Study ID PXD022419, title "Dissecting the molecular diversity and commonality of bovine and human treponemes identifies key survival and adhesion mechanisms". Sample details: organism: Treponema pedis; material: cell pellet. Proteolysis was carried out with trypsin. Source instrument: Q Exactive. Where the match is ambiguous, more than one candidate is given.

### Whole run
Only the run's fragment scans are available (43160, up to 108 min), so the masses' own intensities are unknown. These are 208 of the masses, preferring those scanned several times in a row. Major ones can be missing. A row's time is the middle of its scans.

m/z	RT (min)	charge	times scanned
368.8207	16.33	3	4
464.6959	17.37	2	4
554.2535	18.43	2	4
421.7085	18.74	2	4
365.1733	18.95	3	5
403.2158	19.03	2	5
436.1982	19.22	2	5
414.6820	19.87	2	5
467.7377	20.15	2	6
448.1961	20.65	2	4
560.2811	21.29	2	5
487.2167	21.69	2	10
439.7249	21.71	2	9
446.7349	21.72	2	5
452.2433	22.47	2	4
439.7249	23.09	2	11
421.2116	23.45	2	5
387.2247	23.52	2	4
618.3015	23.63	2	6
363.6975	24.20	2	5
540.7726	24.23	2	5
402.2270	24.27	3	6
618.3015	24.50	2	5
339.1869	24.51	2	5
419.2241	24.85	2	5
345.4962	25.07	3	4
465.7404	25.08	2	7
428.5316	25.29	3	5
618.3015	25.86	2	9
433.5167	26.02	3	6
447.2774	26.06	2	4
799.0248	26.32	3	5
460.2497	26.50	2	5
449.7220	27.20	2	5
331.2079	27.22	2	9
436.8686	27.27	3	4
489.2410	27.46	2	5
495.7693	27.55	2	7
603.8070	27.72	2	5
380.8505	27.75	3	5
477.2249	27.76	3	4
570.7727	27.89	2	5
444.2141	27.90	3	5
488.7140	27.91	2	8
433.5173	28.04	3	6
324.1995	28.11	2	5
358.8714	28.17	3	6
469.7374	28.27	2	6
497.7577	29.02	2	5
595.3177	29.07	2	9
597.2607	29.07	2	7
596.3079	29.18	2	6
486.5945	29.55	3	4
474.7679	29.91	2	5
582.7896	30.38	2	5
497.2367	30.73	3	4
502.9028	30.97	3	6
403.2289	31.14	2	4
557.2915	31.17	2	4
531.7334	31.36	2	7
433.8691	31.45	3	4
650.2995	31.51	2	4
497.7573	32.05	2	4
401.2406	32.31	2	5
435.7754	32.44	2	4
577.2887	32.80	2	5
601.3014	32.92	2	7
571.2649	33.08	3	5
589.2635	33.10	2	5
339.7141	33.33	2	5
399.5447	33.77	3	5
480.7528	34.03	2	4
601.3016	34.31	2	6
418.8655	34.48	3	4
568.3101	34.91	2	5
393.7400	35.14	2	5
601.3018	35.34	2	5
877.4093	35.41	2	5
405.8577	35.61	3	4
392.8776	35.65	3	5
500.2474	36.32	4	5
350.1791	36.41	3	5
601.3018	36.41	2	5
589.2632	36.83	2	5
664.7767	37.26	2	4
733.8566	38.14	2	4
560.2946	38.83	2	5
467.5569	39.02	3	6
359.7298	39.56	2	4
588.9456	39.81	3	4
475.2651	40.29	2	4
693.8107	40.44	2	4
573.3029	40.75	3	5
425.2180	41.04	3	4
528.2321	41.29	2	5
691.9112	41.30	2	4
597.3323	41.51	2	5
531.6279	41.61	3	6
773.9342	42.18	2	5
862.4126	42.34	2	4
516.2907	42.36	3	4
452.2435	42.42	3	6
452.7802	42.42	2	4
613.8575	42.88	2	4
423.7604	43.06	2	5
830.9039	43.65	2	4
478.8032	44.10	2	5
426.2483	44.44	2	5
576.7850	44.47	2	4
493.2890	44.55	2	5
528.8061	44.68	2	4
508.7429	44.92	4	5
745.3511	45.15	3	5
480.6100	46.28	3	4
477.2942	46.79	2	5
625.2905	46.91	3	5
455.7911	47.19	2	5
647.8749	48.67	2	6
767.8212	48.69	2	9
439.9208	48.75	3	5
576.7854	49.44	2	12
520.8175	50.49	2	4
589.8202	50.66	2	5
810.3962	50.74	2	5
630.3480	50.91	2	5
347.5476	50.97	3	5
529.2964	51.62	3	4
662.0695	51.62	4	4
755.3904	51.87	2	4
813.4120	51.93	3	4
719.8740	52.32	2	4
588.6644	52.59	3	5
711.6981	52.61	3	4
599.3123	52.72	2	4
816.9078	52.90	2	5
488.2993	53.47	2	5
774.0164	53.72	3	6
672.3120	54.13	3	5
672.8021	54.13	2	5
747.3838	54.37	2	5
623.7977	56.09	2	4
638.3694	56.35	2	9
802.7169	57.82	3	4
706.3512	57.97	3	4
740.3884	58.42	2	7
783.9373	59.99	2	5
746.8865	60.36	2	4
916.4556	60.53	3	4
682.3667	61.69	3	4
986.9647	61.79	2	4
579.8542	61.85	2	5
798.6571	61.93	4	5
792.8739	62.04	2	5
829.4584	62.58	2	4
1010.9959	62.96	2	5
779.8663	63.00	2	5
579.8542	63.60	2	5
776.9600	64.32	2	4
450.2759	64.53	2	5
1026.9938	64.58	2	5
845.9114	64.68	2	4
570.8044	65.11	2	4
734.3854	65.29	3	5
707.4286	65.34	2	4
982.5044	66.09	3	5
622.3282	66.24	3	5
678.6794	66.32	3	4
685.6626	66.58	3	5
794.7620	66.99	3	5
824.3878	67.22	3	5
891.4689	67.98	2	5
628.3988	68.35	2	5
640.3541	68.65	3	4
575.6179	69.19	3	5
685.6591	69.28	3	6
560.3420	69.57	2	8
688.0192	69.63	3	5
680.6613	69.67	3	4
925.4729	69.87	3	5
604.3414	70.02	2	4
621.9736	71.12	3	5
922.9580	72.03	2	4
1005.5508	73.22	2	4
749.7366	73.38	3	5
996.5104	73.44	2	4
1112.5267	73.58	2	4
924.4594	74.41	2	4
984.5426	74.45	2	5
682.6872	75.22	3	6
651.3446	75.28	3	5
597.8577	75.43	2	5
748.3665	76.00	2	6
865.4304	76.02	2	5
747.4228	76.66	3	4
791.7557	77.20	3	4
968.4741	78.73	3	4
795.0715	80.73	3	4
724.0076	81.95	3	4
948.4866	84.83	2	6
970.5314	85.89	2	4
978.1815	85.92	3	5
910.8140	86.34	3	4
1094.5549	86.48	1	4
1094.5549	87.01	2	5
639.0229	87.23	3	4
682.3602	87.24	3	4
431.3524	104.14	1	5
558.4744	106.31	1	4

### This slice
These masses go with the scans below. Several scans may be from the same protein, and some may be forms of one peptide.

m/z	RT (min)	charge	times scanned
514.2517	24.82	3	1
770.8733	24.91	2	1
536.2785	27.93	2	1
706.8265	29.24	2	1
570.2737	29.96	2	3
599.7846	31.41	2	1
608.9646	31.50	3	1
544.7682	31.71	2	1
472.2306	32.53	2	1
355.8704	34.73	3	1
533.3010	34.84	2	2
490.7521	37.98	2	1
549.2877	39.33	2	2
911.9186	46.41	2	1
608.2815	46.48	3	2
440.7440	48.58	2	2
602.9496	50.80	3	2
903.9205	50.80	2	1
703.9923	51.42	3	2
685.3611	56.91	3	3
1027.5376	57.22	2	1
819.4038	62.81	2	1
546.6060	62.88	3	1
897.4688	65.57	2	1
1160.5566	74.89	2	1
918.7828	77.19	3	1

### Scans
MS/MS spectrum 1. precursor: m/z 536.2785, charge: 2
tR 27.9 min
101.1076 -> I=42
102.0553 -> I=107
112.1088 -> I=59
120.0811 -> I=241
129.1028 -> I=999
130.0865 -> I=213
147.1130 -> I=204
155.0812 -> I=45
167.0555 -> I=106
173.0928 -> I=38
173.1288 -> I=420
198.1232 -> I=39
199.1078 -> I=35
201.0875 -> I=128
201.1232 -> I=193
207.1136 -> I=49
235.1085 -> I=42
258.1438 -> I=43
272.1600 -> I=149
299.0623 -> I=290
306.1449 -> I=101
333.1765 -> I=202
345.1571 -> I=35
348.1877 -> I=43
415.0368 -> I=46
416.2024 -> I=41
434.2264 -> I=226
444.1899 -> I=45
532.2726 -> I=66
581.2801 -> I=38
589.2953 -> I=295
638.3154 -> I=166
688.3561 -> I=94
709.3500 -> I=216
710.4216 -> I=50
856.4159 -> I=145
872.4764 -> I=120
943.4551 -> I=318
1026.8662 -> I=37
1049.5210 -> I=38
Leading candidate: KSFAGFTGEK
Confidence: 99%
Assignments: 147.1130 y1, 333.1765 y3, 434.2264 y4, 638.3154 y6, 709.3500 y7, 856.4159 y8, 943.4551 y9, 129.1028 y1-H2O, 130.0865 y1-NH3, 258.1438 y2-H2O, 198.1232 b2-H2O, 199.1078 b2-NH3, 101.1076 a1, 306.1449 internal-SFA, 102.0553 imm. E, 120.0811 imm. F

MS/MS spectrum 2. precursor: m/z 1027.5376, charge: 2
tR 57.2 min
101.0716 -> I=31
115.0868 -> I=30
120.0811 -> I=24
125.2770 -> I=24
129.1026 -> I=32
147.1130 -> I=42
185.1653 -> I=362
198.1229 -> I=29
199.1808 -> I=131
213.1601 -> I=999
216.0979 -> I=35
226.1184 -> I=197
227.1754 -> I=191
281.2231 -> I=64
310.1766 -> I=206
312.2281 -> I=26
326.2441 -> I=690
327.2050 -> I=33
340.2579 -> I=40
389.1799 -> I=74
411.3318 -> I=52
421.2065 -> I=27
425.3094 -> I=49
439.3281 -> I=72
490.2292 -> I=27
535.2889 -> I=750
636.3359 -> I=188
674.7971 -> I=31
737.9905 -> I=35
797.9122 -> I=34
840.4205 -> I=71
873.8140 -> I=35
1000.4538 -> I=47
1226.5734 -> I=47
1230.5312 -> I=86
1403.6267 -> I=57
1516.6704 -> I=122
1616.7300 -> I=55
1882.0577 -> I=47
Leading candidate: VLLIVNTATEC[+57.0215]GFTPQYK
Confidence: 99%
Assignments: 147.1130 y1, 310.1766 y2, 535.2889 y4, 636.3359 y5, 840.4205 y7, 1000.4538 y8, 1516.6704 y13, 213.1601 b2, 326.2441 b3, 439.3281 b4, 129.1026 y1-H2O, 421.2065 y3-NH3, 185.1653 a2, 411.3318 a4, 198.1229 internal-PQ-CO, 199.1808 internal-LL-CO, 216.0979 internal-NT, 226.1184 internal-PQ, 227.1754 internal-LL, 327.2050 internal-IVN, 340.2579 internal-LLI, 389.1799 internal-PQY, 490.2292 internal-TPQY, 101.0716 imm. Q, 120.0811 imm. F

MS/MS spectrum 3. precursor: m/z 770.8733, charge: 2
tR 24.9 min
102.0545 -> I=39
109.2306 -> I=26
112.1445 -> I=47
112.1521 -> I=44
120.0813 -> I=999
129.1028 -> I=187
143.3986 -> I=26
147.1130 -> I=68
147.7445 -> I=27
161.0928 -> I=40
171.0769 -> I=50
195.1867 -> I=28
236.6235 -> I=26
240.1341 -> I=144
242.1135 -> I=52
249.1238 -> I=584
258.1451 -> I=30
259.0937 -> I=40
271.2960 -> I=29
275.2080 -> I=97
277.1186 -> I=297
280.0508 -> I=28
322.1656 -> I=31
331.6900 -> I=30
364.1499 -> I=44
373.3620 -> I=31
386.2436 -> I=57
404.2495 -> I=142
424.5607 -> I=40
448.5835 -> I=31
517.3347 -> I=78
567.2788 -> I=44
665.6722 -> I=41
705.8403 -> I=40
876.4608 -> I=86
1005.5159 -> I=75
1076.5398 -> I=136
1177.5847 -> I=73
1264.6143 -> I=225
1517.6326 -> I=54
Leading candidate: FESTAETEEIEKK
Confidence: 99%
Assignments: 147.1130 y1, 275.2080 y2, 404.2495 y3, 517.3347 y4, 876.4608 y7, 1005.5159 y8, 1076.5398 y9, 1177.5847 y10, 1264.6143 y11, 277.1186 b2, 364.1499 b3, 129.1028 y1-H2O, 386.2436 y3-H2O, 249.1238 a2, 240.1341 internal-EK-H2O, 258.1451 internal-EK, 259.0937 internal-EE, 102.0545 imm. E, 120.0813 imm. F

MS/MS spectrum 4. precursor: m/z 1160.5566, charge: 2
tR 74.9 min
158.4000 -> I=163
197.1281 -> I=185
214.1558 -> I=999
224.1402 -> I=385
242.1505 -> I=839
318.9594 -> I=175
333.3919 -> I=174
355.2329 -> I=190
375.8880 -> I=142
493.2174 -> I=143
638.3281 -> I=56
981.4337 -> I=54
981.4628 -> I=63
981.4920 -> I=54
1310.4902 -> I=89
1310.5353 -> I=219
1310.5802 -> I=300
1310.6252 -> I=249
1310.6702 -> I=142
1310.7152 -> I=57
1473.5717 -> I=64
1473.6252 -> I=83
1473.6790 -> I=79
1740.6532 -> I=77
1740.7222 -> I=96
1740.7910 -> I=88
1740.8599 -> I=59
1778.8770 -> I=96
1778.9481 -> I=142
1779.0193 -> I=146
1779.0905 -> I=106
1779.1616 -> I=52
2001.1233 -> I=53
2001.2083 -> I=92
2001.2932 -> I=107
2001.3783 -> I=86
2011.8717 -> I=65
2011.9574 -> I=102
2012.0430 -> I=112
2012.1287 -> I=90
Leading candidate: none found

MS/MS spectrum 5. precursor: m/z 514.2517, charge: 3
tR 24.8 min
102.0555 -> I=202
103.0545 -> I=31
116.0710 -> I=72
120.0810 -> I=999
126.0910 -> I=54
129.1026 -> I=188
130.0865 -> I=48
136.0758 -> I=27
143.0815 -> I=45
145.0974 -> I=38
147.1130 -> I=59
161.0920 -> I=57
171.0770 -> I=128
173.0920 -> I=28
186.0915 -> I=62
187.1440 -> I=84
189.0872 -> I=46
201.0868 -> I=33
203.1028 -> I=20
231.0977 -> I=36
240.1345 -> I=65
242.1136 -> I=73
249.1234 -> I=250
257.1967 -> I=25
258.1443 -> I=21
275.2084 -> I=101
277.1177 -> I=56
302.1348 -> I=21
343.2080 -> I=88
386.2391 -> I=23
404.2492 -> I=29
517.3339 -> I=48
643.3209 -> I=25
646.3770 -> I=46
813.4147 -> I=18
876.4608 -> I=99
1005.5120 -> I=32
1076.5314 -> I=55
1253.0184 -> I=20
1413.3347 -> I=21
Same neutral mass as scan 3, at another charge and at about the same time. Shared peaks include that scan's b2, y1, y2, y3, y4, y7, y8 and y9.
Leading candidate: FESTAETEEIEKK
Confidence: 99%
Assignments: 147.1130 y1, 275.2084 y2, 404.2492 y3, 517.3339 y4, 646.3770 y5, 876.4608 y7, 1005.5120 y8, 1076.5314 y9, 277.1177 b2, 129.1026 y1-H2O, 130.0865 y1-NH3, 257.1967 y2-H2O, 386.2391 y3-H2O, 249.1234 a2, 145.0974 internal-TA-CO, 161.0920 internal-ST-CO, 171.0770 internal-ST-H2O, 173.0920 internal-TA, 189.0872 internal-ST, 201.0868 internal-AE, 203.1028 internal-ET-CO, 231.0977 internal-ET, 240.1345 internal-EK-H2O, 258.1443 internal-EK, 302.1348 internal-TAE, 102.0555 imm. E, 120.0810 imm. F

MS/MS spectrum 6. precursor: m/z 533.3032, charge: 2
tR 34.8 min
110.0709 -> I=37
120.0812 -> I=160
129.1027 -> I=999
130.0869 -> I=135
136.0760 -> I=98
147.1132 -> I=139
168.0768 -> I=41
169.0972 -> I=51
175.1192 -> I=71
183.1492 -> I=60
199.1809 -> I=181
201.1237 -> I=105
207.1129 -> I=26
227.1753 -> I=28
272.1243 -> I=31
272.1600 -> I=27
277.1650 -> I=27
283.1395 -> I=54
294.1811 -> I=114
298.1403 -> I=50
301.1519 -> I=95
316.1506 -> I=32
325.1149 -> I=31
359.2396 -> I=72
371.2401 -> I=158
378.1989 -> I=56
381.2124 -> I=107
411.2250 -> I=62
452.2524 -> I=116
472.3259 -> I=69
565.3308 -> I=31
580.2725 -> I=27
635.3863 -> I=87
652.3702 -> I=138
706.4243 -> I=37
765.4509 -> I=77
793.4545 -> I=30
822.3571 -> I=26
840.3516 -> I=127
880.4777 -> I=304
Leading candidate: GKDLSLASFK
Confidence: 99%
Assignments: 147.1132 y1, 294.1811 y2, 381.2124 y3, 452.2524 y4, 565.3308 y5, 652.3702 y6, 765.4509 y7, 880.4777 y8, 301.1519 b3, 129.1027 y1-H2O, 130.0869 y1-NH3, 169.0972 b2-NH3, 283.1395 b3-H2O, 378.1989 b8-NH3++, 272.1600 internal-SLA, 298.1403 internal-DLS-H2O, 316.1506 internal-DLS, 120.0812 imm. F
Probably mixed in: QGSSAYLALR (2+, m/z 533.29): 175.1192 y1, 359.2396 y3, 472.3259 y4, 635.3863 y5, 706.4243 y6, 793.4545 y7

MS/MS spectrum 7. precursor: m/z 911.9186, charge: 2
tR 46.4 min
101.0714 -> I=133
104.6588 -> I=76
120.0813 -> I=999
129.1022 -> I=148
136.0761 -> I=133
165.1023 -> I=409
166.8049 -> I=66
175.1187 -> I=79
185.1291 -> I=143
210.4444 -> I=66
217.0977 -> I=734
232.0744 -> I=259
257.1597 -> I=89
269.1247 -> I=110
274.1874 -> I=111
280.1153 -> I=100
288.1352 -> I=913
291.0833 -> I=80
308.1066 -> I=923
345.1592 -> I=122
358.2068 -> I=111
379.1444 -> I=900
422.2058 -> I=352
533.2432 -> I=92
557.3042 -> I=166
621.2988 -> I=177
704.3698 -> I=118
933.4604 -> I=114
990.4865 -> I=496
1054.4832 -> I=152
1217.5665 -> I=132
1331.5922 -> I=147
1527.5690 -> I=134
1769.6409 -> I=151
Leading candidate: FC[+57.0215]ALNYGTQFAQM[+15.9949]QK
Confidence: 99%
Assignments: 422.2058 y3, 621.2988 y5, 1054.4832 y9, 1217.5665 y10, 1331.5922 y11, 308.1066 b2, 379.1444 b3, 129.1022 y1-H2O, 257.1597 y2-H2O, 358.2068 y3-CH4SO, 533.2432 y4-NH3, 557.3042 y5-CH4SO, 704.3698 y6-CH4SO, 280.1153 a2, 185.1291 internal-AL, 232.0744 internal-C[+57.0215]A, 345.1592 internal-C[+57.0215]AL, 101.0714 imm. Q, 120.0813 imm. F, 136.0761 imm. Y

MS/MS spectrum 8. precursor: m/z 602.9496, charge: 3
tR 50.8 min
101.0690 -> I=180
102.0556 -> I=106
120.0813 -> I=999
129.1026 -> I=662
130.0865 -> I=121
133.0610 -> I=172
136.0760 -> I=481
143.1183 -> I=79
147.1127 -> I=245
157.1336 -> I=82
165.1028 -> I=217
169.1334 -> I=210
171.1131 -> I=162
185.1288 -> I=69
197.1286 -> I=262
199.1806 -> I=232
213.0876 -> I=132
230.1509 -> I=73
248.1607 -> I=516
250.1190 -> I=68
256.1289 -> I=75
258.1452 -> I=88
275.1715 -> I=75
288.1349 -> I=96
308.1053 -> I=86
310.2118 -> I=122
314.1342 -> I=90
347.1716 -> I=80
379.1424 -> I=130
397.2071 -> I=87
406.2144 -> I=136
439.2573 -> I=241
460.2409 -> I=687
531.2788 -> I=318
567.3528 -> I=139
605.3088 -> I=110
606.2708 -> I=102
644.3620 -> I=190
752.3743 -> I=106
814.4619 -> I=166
Compared with scan 7, this peptide measures about 16.00 Da lighter. Shared peaks include scan 7's b2 and b3. Moved by the same mass: scan 7's y3 to 406.2144, y5 to 605.3088.
Leading candidate: FC[+57.0215]ALNYGTQFAQMQK
Confidence: 99%
Assignments: 147.1127 y1, 275.1715 y2, 406.2144 y3, 605.3088 y5, 752.3743 y6, 308.1053 b2, 379.1424 b3, 606.2708 b5, 129.1026 y1-H2O, 130.0865 y1-NH3, 258.1452 y2-NH3, 347.1716 internal-QFA, 120.0813 imm. F, 136.0760 imm. Y
Probably mixed in: IIKPVLEPTGLLAPDTK (3+, m/z 602.37): 248.1607 y2, 460.2409 y4, 531.2788 y5, 644.3620 y6, 814.4619 y8

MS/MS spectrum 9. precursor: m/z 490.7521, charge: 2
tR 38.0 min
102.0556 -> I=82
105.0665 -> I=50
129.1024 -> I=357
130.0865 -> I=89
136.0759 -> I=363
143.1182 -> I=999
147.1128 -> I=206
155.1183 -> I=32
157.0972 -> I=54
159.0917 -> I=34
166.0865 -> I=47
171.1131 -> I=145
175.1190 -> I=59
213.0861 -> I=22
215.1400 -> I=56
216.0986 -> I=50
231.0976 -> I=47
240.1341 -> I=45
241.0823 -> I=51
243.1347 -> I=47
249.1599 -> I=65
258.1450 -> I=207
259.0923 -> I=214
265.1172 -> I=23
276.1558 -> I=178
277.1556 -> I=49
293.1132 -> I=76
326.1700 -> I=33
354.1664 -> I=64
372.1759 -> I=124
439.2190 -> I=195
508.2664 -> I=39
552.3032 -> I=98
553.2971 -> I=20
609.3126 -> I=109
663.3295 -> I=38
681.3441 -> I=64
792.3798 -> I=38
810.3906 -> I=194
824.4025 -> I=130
Leading candidate: GLEELYEK
Confidence: 99%
Assignments: 147.1128 y1, 276.1558 y2, 439.2190 y3, 552.3032 y4, 681.3441 y5, 810.3906 y6, 171.1131 b2, 129.1024 y1-H2O, 130.0865 y1-NH3, 258.1450 y2-H2O, 663.3295 y5-H2O, 792.3798 y6-H2O, 143.1182 a2, 215.1400 internal-LE-CO, 231.0976 internal-EE-CO, 241.0823 internal-EE-H2O, 243.1347 internal-LE, 249.1599 internal-LY-CO, 259.0923 internal-EE, 265.1172 internal-YE-CO, 277.1556 internal-LY, 293.1132 internal-YE, 354.1664 internal-LEE-H2O, 372.1759 internal-LEE, 102.0556 imm. E, 136.0759 imm. Y

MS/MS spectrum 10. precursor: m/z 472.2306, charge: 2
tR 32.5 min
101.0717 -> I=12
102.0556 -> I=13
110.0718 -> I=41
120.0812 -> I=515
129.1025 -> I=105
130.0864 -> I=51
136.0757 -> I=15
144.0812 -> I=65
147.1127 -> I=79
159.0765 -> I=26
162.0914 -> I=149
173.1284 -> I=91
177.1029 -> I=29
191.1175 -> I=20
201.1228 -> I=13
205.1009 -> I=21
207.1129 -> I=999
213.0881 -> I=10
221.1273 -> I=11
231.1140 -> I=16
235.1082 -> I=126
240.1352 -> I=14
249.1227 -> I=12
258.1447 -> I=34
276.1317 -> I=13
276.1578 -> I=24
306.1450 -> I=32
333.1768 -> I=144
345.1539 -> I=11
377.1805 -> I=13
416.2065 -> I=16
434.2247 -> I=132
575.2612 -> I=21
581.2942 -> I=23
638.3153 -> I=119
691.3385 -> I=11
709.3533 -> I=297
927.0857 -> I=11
Relative to scan 1, this peptide measures about 128.10 Da lighter. Recurring here: that scan's y1, y3, y4, y6 and y7.
Leading candidate: SFAGFTGEK
Confidence: 99%
Assignments: 147.1127 y1, 276.1578 y2, 333.1768 y3, 434.2247 y4, 581.2942 y5, 638.3153 y6, 709.3533 y7, 235.1082 b2, 306.1450 b3, 129.1025 y1-H2O, 130.0864 y1-NH3, 258.1447 y2-H2O, 691.3385 y7-H2O, 345.1539 b4-H2O, 207.1129 a2, 159.0765 internal-TG, 221.1273 internal-FT-CO, 231.1140 internal-FT-H2O, 249.1227 internal-FT, 377.1805 internal-AGFT, 102.0556 imm. E, 120.0812 imm. F

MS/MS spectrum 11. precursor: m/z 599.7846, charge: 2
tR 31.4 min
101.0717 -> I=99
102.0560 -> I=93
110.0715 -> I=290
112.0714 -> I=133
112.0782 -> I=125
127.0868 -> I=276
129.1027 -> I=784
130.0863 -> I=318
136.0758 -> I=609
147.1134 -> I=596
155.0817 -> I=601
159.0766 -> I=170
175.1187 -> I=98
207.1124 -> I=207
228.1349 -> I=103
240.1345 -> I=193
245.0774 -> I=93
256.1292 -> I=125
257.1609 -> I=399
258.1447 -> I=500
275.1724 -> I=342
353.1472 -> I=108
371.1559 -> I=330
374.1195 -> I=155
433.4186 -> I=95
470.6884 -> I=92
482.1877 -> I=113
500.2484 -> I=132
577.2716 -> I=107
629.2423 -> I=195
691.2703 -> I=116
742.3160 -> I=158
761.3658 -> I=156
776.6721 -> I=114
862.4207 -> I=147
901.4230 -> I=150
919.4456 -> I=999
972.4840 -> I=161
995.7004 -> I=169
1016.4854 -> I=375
Leading candidate: [-17.0265]-QAPGTDEEIQK
Confidence: 98%
Assignments: 147.1134 y1, 275.1724 y2, 761.3658 y6, 862.4207 y7, 919.4456 y8, 1016.4854 y9, 129.1027 y1-H2O, 130.0863 y1-NH3, 257.1609 y2-H2O, 258.1447 y2-NH3, 901.4230 y8-H2O, 155.0817 a2, 159.0766 internal-GT, 245.0774 internal-DE, 256.1292 internal-PGT, 371.1559 internal-PGTD, 374.1195 internal-DEE, 629.2423 internal-PGTDEE, 101.0717 imm. Q, 102.0560 imm. E

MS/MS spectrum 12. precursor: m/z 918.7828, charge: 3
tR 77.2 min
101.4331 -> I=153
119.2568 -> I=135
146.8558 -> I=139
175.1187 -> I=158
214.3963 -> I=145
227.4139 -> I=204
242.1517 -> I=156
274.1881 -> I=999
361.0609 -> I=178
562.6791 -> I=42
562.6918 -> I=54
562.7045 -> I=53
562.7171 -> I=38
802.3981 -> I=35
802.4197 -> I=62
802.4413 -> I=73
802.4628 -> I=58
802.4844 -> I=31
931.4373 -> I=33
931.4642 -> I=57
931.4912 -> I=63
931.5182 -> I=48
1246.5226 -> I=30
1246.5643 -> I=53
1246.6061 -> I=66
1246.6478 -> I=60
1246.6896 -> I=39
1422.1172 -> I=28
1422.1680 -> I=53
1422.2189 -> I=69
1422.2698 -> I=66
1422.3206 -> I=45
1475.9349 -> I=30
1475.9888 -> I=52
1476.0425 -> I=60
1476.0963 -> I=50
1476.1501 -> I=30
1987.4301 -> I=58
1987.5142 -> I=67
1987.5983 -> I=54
Leading candidate: no reliable match

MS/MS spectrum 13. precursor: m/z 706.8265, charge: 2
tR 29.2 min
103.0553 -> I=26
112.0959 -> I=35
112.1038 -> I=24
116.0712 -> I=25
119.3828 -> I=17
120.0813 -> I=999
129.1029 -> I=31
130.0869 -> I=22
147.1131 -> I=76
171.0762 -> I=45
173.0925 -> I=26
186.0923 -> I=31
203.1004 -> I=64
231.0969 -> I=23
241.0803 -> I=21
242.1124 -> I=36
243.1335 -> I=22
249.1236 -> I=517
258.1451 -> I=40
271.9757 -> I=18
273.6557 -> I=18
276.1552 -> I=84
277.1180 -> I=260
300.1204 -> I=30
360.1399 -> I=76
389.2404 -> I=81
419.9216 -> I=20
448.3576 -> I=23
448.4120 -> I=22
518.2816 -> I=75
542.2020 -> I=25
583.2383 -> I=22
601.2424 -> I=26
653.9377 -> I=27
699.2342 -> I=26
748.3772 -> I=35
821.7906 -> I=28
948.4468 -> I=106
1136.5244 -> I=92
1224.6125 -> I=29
Against scan 3, this peptide measures about 128.09 Da lighter. Shared peaks include scan 3's b2 and y1. Shifted by that mass: scan 3's y3 to 276.1552 (y2 here), y4 to 389.2404 (y3 here), y7 to 748.3772 (y6 here), y9 to 948.4468 (y8 here), y11 to 1136.5244 (y10 here).
Leading candidate: FESTAETEEIEK
Confidence: 99%
Assignments: 147.1131 y1, 276.1552 y2, 389.2404 y3, 518.2816 y4, 748.3772 y6, 948.4468 y8, 1136.5244 y10, 277.1180 b2, 129.1029 y1-H2O, 130.0869 y1-NH3, 258.1451 y2-H2O, 249.1236 a2, 173.0925 internal-TA, 203.1004 internal-ET-CO, 231.0969 internal-ET, 243.1335 internal-EI, 360.1399 internal-ETE, 120.0813 imm. F

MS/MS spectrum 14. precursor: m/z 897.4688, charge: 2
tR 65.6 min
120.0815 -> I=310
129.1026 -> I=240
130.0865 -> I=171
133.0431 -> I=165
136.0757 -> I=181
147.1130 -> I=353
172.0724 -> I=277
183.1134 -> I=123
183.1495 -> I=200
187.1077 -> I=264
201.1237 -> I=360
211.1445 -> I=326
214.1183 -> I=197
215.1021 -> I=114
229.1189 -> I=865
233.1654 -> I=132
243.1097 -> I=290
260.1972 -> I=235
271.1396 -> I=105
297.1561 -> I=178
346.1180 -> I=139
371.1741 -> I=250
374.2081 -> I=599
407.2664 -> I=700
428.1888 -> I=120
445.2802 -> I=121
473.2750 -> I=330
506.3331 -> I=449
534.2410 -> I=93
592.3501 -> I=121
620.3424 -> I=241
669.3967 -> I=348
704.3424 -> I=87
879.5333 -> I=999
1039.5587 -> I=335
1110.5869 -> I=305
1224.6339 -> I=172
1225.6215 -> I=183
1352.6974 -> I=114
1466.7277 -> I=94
Leading candidate: IDVNGANAC[+57.0215]PLYVFLK
Confidence: 99%
Assignments: 147.1130 y1, 260.1972 y2, 407.2664 y3, 506.3331 y4, 669.3967 y5, 879.5333 y7, 1039.5587 y8, 1110.5869 y9, 1224.6339 y10, 1352.6974 y12, 1466.7277 y13, 229.1189 b2, 129.1026 y1-H2O, 130.0865 y1-NH3, 201.1237 a2, 172.0724 internal-NG, 183.1495 internal-PL-CO, 187.1077 internal-DV-CO, 211.1445 internal-PL, 214.1183 internal-VN, 215.1021 internal-DV, 243.1097 internal-NGA, 271.1396 internal-VNG, 346.1180 internal-NAC[+57.0215], 371.1741 internal-C[+57.0215]PL, 374.2081 internal-PLY, 473.2750 internal-PLYV, 534.2410 internal-C[+57.0215]PLY, 620.3424 internal-PLYVF, 120.0815 imm. F, 133.0431 imm. C(cam), 136.0757 imm. Y

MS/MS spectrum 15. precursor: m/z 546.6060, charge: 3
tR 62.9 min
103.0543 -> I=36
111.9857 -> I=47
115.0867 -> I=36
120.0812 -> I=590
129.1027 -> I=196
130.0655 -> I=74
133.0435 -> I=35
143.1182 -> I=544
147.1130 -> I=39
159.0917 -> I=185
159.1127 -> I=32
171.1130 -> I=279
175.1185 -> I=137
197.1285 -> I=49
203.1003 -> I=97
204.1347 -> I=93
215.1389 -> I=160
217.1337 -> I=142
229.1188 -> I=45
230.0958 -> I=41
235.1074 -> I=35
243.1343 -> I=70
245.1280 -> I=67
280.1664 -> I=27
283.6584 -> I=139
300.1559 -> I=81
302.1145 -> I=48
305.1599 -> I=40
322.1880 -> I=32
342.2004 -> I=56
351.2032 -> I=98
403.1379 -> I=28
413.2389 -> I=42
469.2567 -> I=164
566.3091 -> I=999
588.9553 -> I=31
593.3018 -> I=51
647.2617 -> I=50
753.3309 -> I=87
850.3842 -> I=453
Leading candidate: GLEILDFPC[+57.0215]NQFGK
Confidence: 99%
Assignments: 147.1130 y1, 204.1347 y2, 351.2032 y3, 593.3018 y5, 753.3309 y6, 850.3842 y7, 171.1130 b2, 300.1559 b3, 413.2389 b4, 129.1027 y1-H2O, 143.1182 a2, 215.1389 internal-LE-CO, 217.1337 internal-FP-CO, 229.1188 internal-LD, 243.1343 internal-LE, 245.1280 internal-FP, 342.2004 internal-ILD, 403.1379 internal-C[+57.0215]NQ, 647.2617 internal-PC[+57.0215]NQF, 120.0812 imm. F, 133.0435 imm. C(cam)

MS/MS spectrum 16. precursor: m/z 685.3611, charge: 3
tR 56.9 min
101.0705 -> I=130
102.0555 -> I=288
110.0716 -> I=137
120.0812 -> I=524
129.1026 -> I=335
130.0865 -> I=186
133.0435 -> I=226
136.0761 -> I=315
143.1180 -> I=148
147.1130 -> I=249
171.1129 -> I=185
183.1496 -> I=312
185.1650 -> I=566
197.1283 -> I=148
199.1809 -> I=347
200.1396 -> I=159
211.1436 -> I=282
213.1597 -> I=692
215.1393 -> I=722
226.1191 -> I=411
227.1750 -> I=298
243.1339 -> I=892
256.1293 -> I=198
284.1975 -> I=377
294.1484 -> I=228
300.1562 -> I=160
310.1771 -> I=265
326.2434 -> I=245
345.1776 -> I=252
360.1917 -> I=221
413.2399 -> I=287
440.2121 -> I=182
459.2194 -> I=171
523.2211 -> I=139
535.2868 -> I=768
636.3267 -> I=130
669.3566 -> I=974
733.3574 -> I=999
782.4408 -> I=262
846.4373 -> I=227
Same neutral mass as scan 2, in a different charge state and at about the same time. Shared peaks include that scan's b2, b3, y1, y2 and y4.
Leading candidate: VLLIVNTATEC[+57.0215]GFTPQYK
Confidence: 90%
Assignments: 147.1130 y1, 310.1771 y2, 535.2868 y4, 213.1597 b2, 326.2434 b3, 129.1026 y1-H2O, 130.0865 y1-NH3, 185.1650 a2, 101.0705 imm. Q, 102.0555 imm. E, 120.0812 imm. F, 133.0435 imm. C(cam), 136.0761 imm. Y

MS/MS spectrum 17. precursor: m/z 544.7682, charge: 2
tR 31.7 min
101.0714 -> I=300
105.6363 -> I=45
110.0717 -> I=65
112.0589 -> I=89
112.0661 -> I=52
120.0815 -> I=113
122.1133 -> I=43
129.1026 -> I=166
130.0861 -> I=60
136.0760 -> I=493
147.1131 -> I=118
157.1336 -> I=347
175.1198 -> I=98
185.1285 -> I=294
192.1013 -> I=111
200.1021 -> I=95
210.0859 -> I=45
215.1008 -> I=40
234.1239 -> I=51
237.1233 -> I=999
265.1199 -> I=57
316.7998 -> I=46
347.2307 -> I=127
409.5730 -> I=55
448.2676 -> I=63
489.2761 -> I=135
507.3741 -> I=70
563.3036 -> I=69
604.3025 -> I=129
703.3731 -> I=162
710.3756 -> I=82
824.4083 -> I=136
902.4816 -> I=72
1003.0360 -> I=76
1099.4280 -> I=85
Leading candidate: TYNFSETVK
Confidence: 99%
Assignments: 147.1131 y1, 347.2307 y3, 563.3036 y5, 710.3756 y6, 824.4083 y7, 265.1199 b2, 129.1026 y1-H2O, 130.0861 y1-NH3, 237.1233 a2, 120.0815 imm. F, 136.0760 imm. Y

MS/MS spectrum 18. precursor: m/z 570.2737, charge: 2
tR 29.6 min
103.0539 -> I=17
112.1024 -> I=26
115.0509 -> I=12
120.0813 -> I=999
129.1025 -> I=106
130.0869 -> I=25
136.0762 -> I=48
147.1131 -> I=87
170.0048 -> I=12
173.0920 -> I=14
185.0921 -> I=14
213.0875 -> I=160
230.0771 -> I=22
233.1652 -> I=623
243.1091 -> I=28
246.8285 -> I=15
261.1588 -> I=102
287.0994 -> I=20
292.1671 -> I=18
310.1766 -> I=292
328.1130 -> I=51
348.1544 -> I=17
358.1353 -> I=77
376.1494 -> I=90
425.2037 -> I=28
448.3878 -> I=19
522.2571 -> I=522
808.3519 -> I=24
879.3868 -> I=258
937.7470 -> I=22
Leading candidate: FIAGNDPDYK
Confidence: 99%
Assignments: 147.1131 y1, 310.1766 y2, 425.2037 y3, 522.2571 y4, 808.3519 y7, 879.3868 y8, 261.1588 b2, 129.1025 y1-H2O, 130.0869 y1-NH3, 292.1671 y2-H2O, 233.1652 a2, 185.0921 internal-DP-CO, 213.0875 internal-DP, 230.0771 internal-ND, 243.1091 internal-AGN, 287.0994 internal-GND, 328.1130 internal-DPD, 358.1353 internal-AGND, 376.1494 internal-PDY, 120.0813 imm. F, 136.0762 imm. Y

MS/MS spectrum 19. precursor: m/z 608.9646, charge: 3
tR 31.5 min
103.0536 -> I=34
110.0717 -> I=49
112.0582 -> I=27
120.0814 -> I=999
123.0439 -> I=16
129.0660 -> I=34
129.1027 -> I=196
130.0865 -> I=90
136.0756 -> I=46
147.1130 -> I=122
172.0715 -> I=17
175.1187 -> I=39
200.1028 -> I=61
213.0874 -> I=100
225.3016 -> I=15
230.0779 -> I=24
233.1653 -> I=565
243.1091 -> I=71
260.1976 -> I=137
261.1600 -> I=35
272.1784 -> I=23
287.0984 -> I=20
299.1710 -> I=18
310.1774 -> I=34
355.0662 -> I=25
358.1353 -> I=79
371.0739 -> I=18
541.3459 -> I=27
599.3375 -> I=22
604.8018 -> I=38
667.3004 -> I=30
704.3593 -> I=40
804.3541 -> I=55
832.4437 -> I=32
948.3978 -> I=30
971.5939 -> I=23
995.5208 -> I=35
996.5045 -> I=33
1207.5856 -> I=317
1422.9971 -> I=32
Compared with scan 18, the neutral mass is about 685.34 Da heavier. The peaks in common include scan 18's b2 and y1. Moved by the same mass: scan 18's y2 to 995.5208 (y8 here), y4 to 1207.5856 (y10 here).
Leading candidate: FIAGNDPDYKNNSEIK
Confidence: 90%
Assignments: 147.1130 y1, 260.1976 y2, 704.3593 y6, 995.5208 y8, 1207.5856 y10, 261.1600 b2, 129.1027 y1-H2O, 130.0865 y1-NH3, 233.1653 a2, 129.0660 internal-AG, 172.0715 internal-GN, 213.0874 internal-DP, 230.0779 internal-ND, 243.1091 internal-AGN, 287.0984 internal-GND, 358.1353 internal-AGND, 120.0814 imm. F, 136.0756 imm. Y

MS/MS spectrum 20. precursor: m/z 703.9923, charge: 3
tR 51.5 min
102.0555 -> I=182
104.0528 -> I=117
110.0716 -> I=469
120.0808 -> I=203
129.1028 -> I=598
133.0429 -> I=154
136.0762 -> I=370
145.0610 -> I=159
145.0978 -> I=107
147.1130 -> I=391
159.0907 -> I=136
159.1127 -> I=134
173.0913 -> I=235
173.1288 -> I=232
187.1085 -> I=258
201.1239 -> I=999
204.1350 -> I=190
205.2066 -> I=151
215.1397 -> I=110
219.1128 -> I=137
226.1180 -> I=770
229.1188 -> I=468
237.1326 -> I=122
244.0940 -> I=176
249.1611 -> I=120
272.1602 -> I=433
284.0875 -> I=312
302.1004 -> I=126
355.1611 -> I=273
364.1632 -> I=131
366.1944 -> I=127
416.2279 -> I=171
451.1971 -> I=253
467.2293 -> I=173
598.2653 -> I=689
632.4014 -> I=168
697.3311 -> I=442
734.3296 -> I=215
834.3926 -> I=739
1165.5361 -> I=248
Leading candidate: GSVEGDVTAETMVHVFSC[+57.0215]GK
Confidence: 99%
Assignments: 147.1130 y1, 204.1350 y2, 364.1632 y3, 451.1971 y4, 598.2653 y5, 697.3311 y6, 834.3926 y7, 467.2293 y8++, 1165.5361 y10, 145.0610 b2, 129.1028 y1-H2O, 187.1085 y2-NH3, 226.1180 b3-H2O, 355.1611 b4-H2O, 145.0978 internal-TA-CO, 173.0913 internal-TA, 173.1288 internal-VT-CO, 201.1239 internal-VT, 229.1188 internal-VE, 237.1326 internal-VH, 272.1602 internal-VTA, 284.0875 internal-EGD-H2O, 302.1004 internal-EGD, 102.0555 imm. E, 104.0528 imm. M, 110.0716 imm. H, 120.0808 imm. F, 133.0429 imm. C(cam)

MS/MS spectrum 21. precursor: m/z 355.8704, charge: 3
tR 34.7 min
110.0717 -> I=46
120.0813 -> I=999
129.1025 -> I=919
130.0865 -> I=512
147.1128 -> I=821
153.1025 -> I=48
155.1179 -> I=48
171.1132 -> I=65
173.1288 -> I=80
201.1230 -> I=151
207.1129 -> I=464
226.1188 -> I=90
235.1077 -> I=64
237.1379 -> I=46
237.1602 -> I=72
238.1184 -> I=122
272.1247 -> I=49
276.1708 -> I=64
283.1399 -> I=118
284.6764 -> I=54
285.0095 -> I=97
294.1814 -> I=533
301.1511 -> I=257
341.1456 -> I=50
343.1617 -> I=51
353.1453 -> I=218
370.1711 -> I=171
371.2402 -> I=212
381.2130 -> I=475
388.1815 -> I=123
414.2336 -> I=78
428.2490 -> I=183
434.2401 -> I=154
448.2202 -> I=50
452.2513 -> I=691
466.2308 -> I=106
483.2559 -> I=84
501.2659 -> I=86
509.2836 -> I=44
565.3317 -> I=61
The same neutral mass as scan 6, in a different charge state and at about the same time. Recurring here: that scan's b3, y1, y2, y3, y4 and y5.
Leading candidate: GKDLSLASFK
Confidence: 99%
Assignments: 147.1128 y1, 294.1814 y2, 381.2130 y3, 452.2513 y4, 565.3317 y5, 301.1511 b3, 414.2336 b4, 501.2659 b5, 129.1025 y1-H2O, 130.0865 y1-NH3, 276.1708 y2-H2O, 434.2401 y4-H2O, 283.1399 b3-H2O, 483.2559 b5-H2O, 173.1288 internal-LS-CO, 201.1230 internal-LS, 207.1129 internal-SF-CO, 235.1077 internal-SF, 120.0813 imm. F

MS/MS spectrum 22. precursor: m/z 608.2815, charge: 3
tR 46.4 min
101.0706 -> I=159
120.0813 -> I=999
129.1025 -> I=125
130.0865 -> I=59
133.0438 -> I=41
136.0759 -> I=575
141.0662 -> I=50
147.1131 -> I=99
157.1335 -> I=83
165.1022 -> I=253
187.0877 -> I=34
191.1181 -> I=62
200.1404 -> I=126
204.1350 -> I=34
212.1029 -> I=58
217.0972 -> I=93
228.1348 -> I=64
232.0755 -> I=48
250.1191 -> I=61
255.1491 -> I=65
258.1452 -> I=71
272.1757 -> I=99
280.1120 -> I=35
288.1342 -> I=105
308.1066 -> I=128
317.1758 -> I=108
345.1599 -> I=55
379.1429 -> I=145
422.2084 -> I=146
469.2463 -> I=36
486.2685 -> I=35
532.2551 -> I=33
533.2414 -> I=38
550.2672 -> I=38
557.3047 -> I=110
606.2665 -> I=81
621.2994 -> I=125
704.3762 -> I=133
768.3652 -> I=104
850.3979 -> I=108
The same neutral mass as scan 7, at another charge and at about the same time. Recurring here: scan 7's b2, b3, y3 and y5.
Leading candidate: FC[+57.0215]ALNYGTQFAQM[+15.9949]QK
Confidence: 99%
Assignments: 147.1131 y1, 422.2084 y3, 550.2672 y4, 621.2994 y5, 768.3652 y6, 308.1066 b2, 379.1429 b3, 606.2665 b5, 129.1025 y1-H2O, 130.0865 y1-NH3, 258.1452 y2-NH3, 486.2685 y4-CH4SO, 532.2551 y4-H2O, 533.2414 y4-NH3, 557.3047 y5-CH4SO, 704.3762 y6-CH4SO, 280.1120 a2, 200.1404 internal-LN-CO, 228.1348 internal-LN, 232.0755 internal-C[+57.0215]A, 345.1599 internal-C[+57.0215]AL, 101.0706 imm. Q, 120.0813 imm. F, 133.0438 imm. C(cam), 136.0759 imm. Y

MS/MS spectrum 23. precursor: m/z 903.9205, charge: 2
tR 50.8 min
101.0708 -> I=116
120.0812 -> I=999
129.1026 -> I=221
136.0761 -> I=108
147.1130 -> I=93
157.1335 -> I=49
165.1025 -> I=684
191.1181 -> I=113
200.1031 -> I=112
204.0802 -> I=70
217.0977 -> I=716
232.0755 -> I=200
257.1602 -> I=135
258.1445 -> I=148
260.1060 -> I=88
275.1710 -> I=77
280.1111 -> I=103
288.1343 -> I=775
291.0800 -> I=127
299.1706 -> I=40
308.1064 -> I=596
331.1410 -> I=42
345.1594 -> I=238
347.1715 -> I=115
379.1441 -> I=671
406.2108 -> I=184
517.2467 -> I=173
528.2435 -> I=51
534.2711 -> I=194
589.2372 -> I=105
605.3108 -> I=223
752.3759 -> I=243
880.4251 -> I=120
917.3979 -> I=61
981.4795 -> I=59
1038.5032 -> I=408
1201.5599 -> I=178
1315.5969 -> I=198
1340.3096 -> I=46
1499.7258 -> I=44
Same neutral mass as scan 8, at another charge and at about the same time. The peaks in common include that scan's b2, b3, y1, y2, y3, y5 and y6.
Leading candidate: FC[+57.0215]ALNYGTQFAQMQK
Confidence: 99%
Assignments: 147.1130 y1, 275.1710 y2, 406.2108 y3, 534.2711 y4, 605.3108 y5, 752.3759 y6, 880.4251 y7, 981.4795 y8, 1038.5032 y9, 1201.5599 y10, 1315.5969 y11, 1499.7258 y13, 308.1064 b2, 379.1441 b3, 129.1026 y1-H2O, 257.1602 y2-H2O, 258.1445 y2-NH3, 517.2467 y4-NH3, 589.2372 b5-NH3, 280.1111 a2, 200.1031 internal-AQ, 204.0802 internal-C[+57.0215]A-CO, 232.0755 internal-C[+57.0215]A, 260.1060 internal-QM, 299.1706 internal-ALN, 331.1410 internal-AQM, 345.1594 internal-C[+57.0215]AL, 347.1715 internal-QFA, 101.0708 imm. Q, 120.0812 imm. F, 136.0761 imm. Y

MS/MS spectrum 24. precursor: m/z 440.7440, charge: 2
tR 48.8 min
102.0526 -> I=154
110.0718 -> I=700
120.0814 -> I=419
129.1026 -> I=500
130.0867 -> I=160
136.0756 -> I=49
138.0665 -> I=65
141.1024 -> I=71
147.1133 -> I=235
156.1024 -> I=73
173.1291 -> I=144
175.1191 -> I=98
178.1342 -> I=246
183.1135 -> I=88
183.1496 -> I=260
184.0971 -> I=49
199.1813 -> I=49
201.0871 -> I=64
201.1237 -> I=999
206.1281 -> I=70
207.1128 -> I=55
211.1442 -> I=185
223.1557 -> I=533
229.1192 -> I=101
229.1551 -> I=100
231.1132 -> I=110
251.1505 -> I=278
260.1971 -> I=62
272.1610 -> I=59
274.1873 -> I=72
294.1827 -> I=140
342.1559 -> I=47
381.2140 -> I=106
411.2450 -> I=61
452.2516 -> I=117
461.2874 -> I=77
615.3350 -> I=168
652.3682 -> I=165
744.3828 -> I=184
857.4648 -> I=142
Compared with scan 21, the neutral mass is about 185.12 Da lighter. Shared peaks include that scan's y1, y2, y3 and y4. Shifted by that mass: that scan's b4 to 229.1192 (b2 here).
Leading candidate: DLSLASFK
Confidence: 99%
Assignments: 147.1133 y1, 294.1827 y2, 381.2140 y3, 452.2516 y4, 652.3682 y6, 229.1192 b2, 129.1026 y1-H2O, 130.0867 y1-NH3, 201.1237 a2, 272.1610 internal-SLA, 120.0814 imm. F
Probably mixed in: HIPLIEGFHVR (3+, m/z 439.92): 175.1191 y1, 251.1505 b2, 274.1873 y2, 411.2450 y3, 461.2874 b4, 615.3350 y5, 744.3828 y6, 857.4648 y7

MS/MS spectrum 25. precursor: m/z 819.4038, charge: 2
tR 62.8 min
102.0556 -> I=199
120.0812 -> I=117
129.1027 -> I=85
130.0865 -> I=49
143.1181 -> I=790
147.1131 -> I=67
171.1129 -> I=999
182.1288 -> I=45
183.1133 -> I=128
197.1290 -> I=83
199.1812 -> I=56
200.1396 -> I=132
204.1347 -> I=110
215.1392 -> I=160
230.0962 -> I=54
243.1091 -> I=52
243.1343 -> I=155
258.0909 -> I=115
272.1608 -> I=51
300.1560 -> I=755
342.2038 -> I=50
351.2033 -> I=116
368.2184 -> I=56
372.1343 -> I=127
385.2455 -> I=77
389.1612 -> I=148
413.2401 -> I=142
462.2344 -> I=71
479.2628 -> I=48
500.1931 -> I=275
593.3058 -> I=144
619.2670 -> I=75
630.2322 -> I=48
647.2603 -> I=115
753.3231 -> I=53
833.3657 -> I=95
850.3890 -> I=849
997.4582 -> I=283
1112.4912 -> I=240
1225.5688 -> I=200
Same neutral mass as scan 15, in a different charge state and at about the same time. The peaks in common include scan 15's b2, b3, b4, y1, y2, y3, y5 and y7.
Leading candidate: GLEILDFPC[+57.0215]NQFGK
Confidence: 99%
Assignments: 147.1131 y1, 204.1347 y2, 351.2033 y3, 479.2628 y4, 593.3058 y5, 850.3890 y7, 997.4582 y8, 1112.4912 y9, 1225.5688 y10, 171.1129 b2, 300.1560 b3, 413.2401 b4, 129.1027 y1-H2O, 130.0865 y1-NH3, 462.2344 y4-NH3, 833.3657 y7-NH3, 143.1181 a2, 272.1608 a3, 385.2455 a4, 215.1392 internal-LE-CO, 230.0962 internal-PC[+57.0215]-CO, 243.1091 internal-NQ, 243.1343 internal-LE, 258.0909 internal-PC[+57.0215], 342.2038 internal-ILD, 372.1343 internal-PC[+57.0215]N, 500.1931 internal-PC[+57.0215]NQ, 647.2603 internal-PC[+57.0215]NQF, 102.0556 imm. E, 120.0812 imm. F

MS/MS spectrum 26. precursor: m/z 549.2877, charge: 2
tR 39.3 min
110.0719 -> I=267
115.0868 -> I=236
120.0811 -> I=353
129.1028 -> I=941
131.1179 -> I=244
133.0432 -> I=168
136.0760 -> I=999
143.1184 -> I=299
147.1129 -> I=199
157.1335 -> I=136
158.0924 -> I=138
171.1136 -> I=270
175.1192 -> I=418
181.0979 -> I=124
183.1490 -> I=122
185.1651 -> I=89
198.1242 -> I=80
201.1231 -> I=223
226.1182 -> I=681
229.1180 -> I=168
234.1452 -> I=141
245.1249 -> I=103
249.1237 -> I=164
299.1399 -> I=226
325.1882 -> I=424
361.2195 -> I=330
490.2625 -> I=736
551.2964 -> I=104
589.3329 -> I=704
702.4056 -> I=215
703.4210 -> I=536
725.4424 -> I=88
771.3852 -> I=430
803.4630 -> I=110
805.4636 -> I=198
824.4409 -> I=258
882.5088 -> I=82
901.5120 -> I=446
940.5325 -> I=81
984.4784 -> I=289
Leading candidate: IC[+57.0215]YNSLLSK
Confidence: 99%
Assignments: 147.1129 y1, 234.1452 y2, 824.4409 y7, 984.4784 y8, 129.1028 y1-H2O, 133.0432 imm. C(cam), 136.0760 imm. Y

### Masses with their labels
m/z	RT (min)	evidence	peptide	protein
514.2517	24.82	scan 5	FESTAETEEIEKK	Glutathione peroxidase (S5ZYX8)
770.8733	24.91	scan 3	FESTAETEEIEKK	Glutathione peroxidase (S5ZYX8)
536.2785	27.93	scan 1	KSFAGFTGEK	Glutathione peroxidase (S5ZYX8)
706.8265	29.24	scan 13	FESTAETEEIEK	Glutathione peroxidase (S5ZYX8)
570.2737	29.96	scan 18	FIAGNDPDYK	Glutathione peroxidase (S5ZYX8)
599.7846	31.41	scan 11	[-17.0265]-QAPGTDEEIQK	Glutathione peroxidase (S5ZYX8)
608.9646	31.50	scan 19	FIAGNDPDYKNNSEIK	Glutathione peroxidase (S5ZYX8)
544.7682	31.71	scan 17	TYNFSETVK	Capsular polysaccharide synthesis protein (S5ZXH7)
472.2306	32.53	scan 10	SFAGFTGEK	Glutathione peroxidase (S5ZYX8)
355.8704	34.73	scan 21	GKDLSLASFK	Glutathione peroxidase (S5ZYX8)
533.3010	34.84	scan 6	GKDLSLASFK	Glutathione peroxidase (S5ZYX8)
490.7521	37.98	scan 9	GLEELYEK	Glutathione peroxidase (S5ZYX8)
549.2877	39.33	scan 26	IC[+57.0215]YNSLLSK	Capsular polysaccharide synthesis protein (S5ZXH7)
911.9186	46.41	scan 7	FC[+57.0215]ALNYGTQFAQM[+15.9949]QK	Glutathione peroxidase (S5ZYX8)
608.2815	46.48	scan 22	FC[+57.0215]ALNYGTQFAQM[+15.9949]QK	Glutathione peroxidase (S5ZYX8)
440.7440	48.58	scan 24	DLSLASFK	Glutathione peroxidase (S5ZYX8)
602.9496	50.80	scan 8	FC[+57.0215]ALNYGTQFAQMQK	Glutathione peroxidase (S5ZYX8)
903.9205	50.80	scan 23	FC[+57.0215]ALNYGTQFAQMQK	Glutathione peroxidase (S5ZYX8)
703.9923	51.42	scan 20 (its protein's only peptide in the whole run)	GSVEGDVTAETMVHVFSC[+57.0215]GK	Polymer-forming cytoskeletal protein (S5ZRQ6) (rests on one peptide)
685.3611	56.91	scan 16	VLLIVNTATEC[+57.0215]GFTPQYK	Glutathione peroxidase (S5ZYX8)
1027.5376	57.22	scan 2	VLLIVNTATEC[+57.0215]GFTPQYK	Glutathione peroxidase (S5ZYX8)
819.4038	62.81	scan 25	GLEILDFPC[+57.0215]NQFGK	Glutathione peroxidase (S5ZYX8)
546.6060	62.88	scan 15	GLEILDFPC[+57.0215]NQFGK	Glutathione peroxidase (S5ZYX8)
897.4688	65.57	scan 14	IDVNGANAC[+57.0215]PLYVFLK	Glutathione peroxidase (S5ZYX8)
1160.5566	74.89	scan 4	unknown	-
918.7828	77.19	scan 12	unknown	-

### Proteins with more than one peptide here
- Scans 1, 2, 3, 5, 6, 7, 8, 9, 10, 11, 13, 14, 15, 16, 18, 19, 21, 22, 23, 24 and 25: 14 peptides of Glutathione peroxidase (TPE_0857, S5ZYX8, Treponema pedis). These scans cover residues 13-22, 25-50, 55-110, 113-122, 129-144 and 162-174 of its 179 residues.
- Scans 17 and 26: 2 peptides of Capsular polysaccharide synthesis protein (TPE_0212, S5ZXH7, Treponema pedis). These scans cover residues 68-76 and 103-111 of its 322 residues.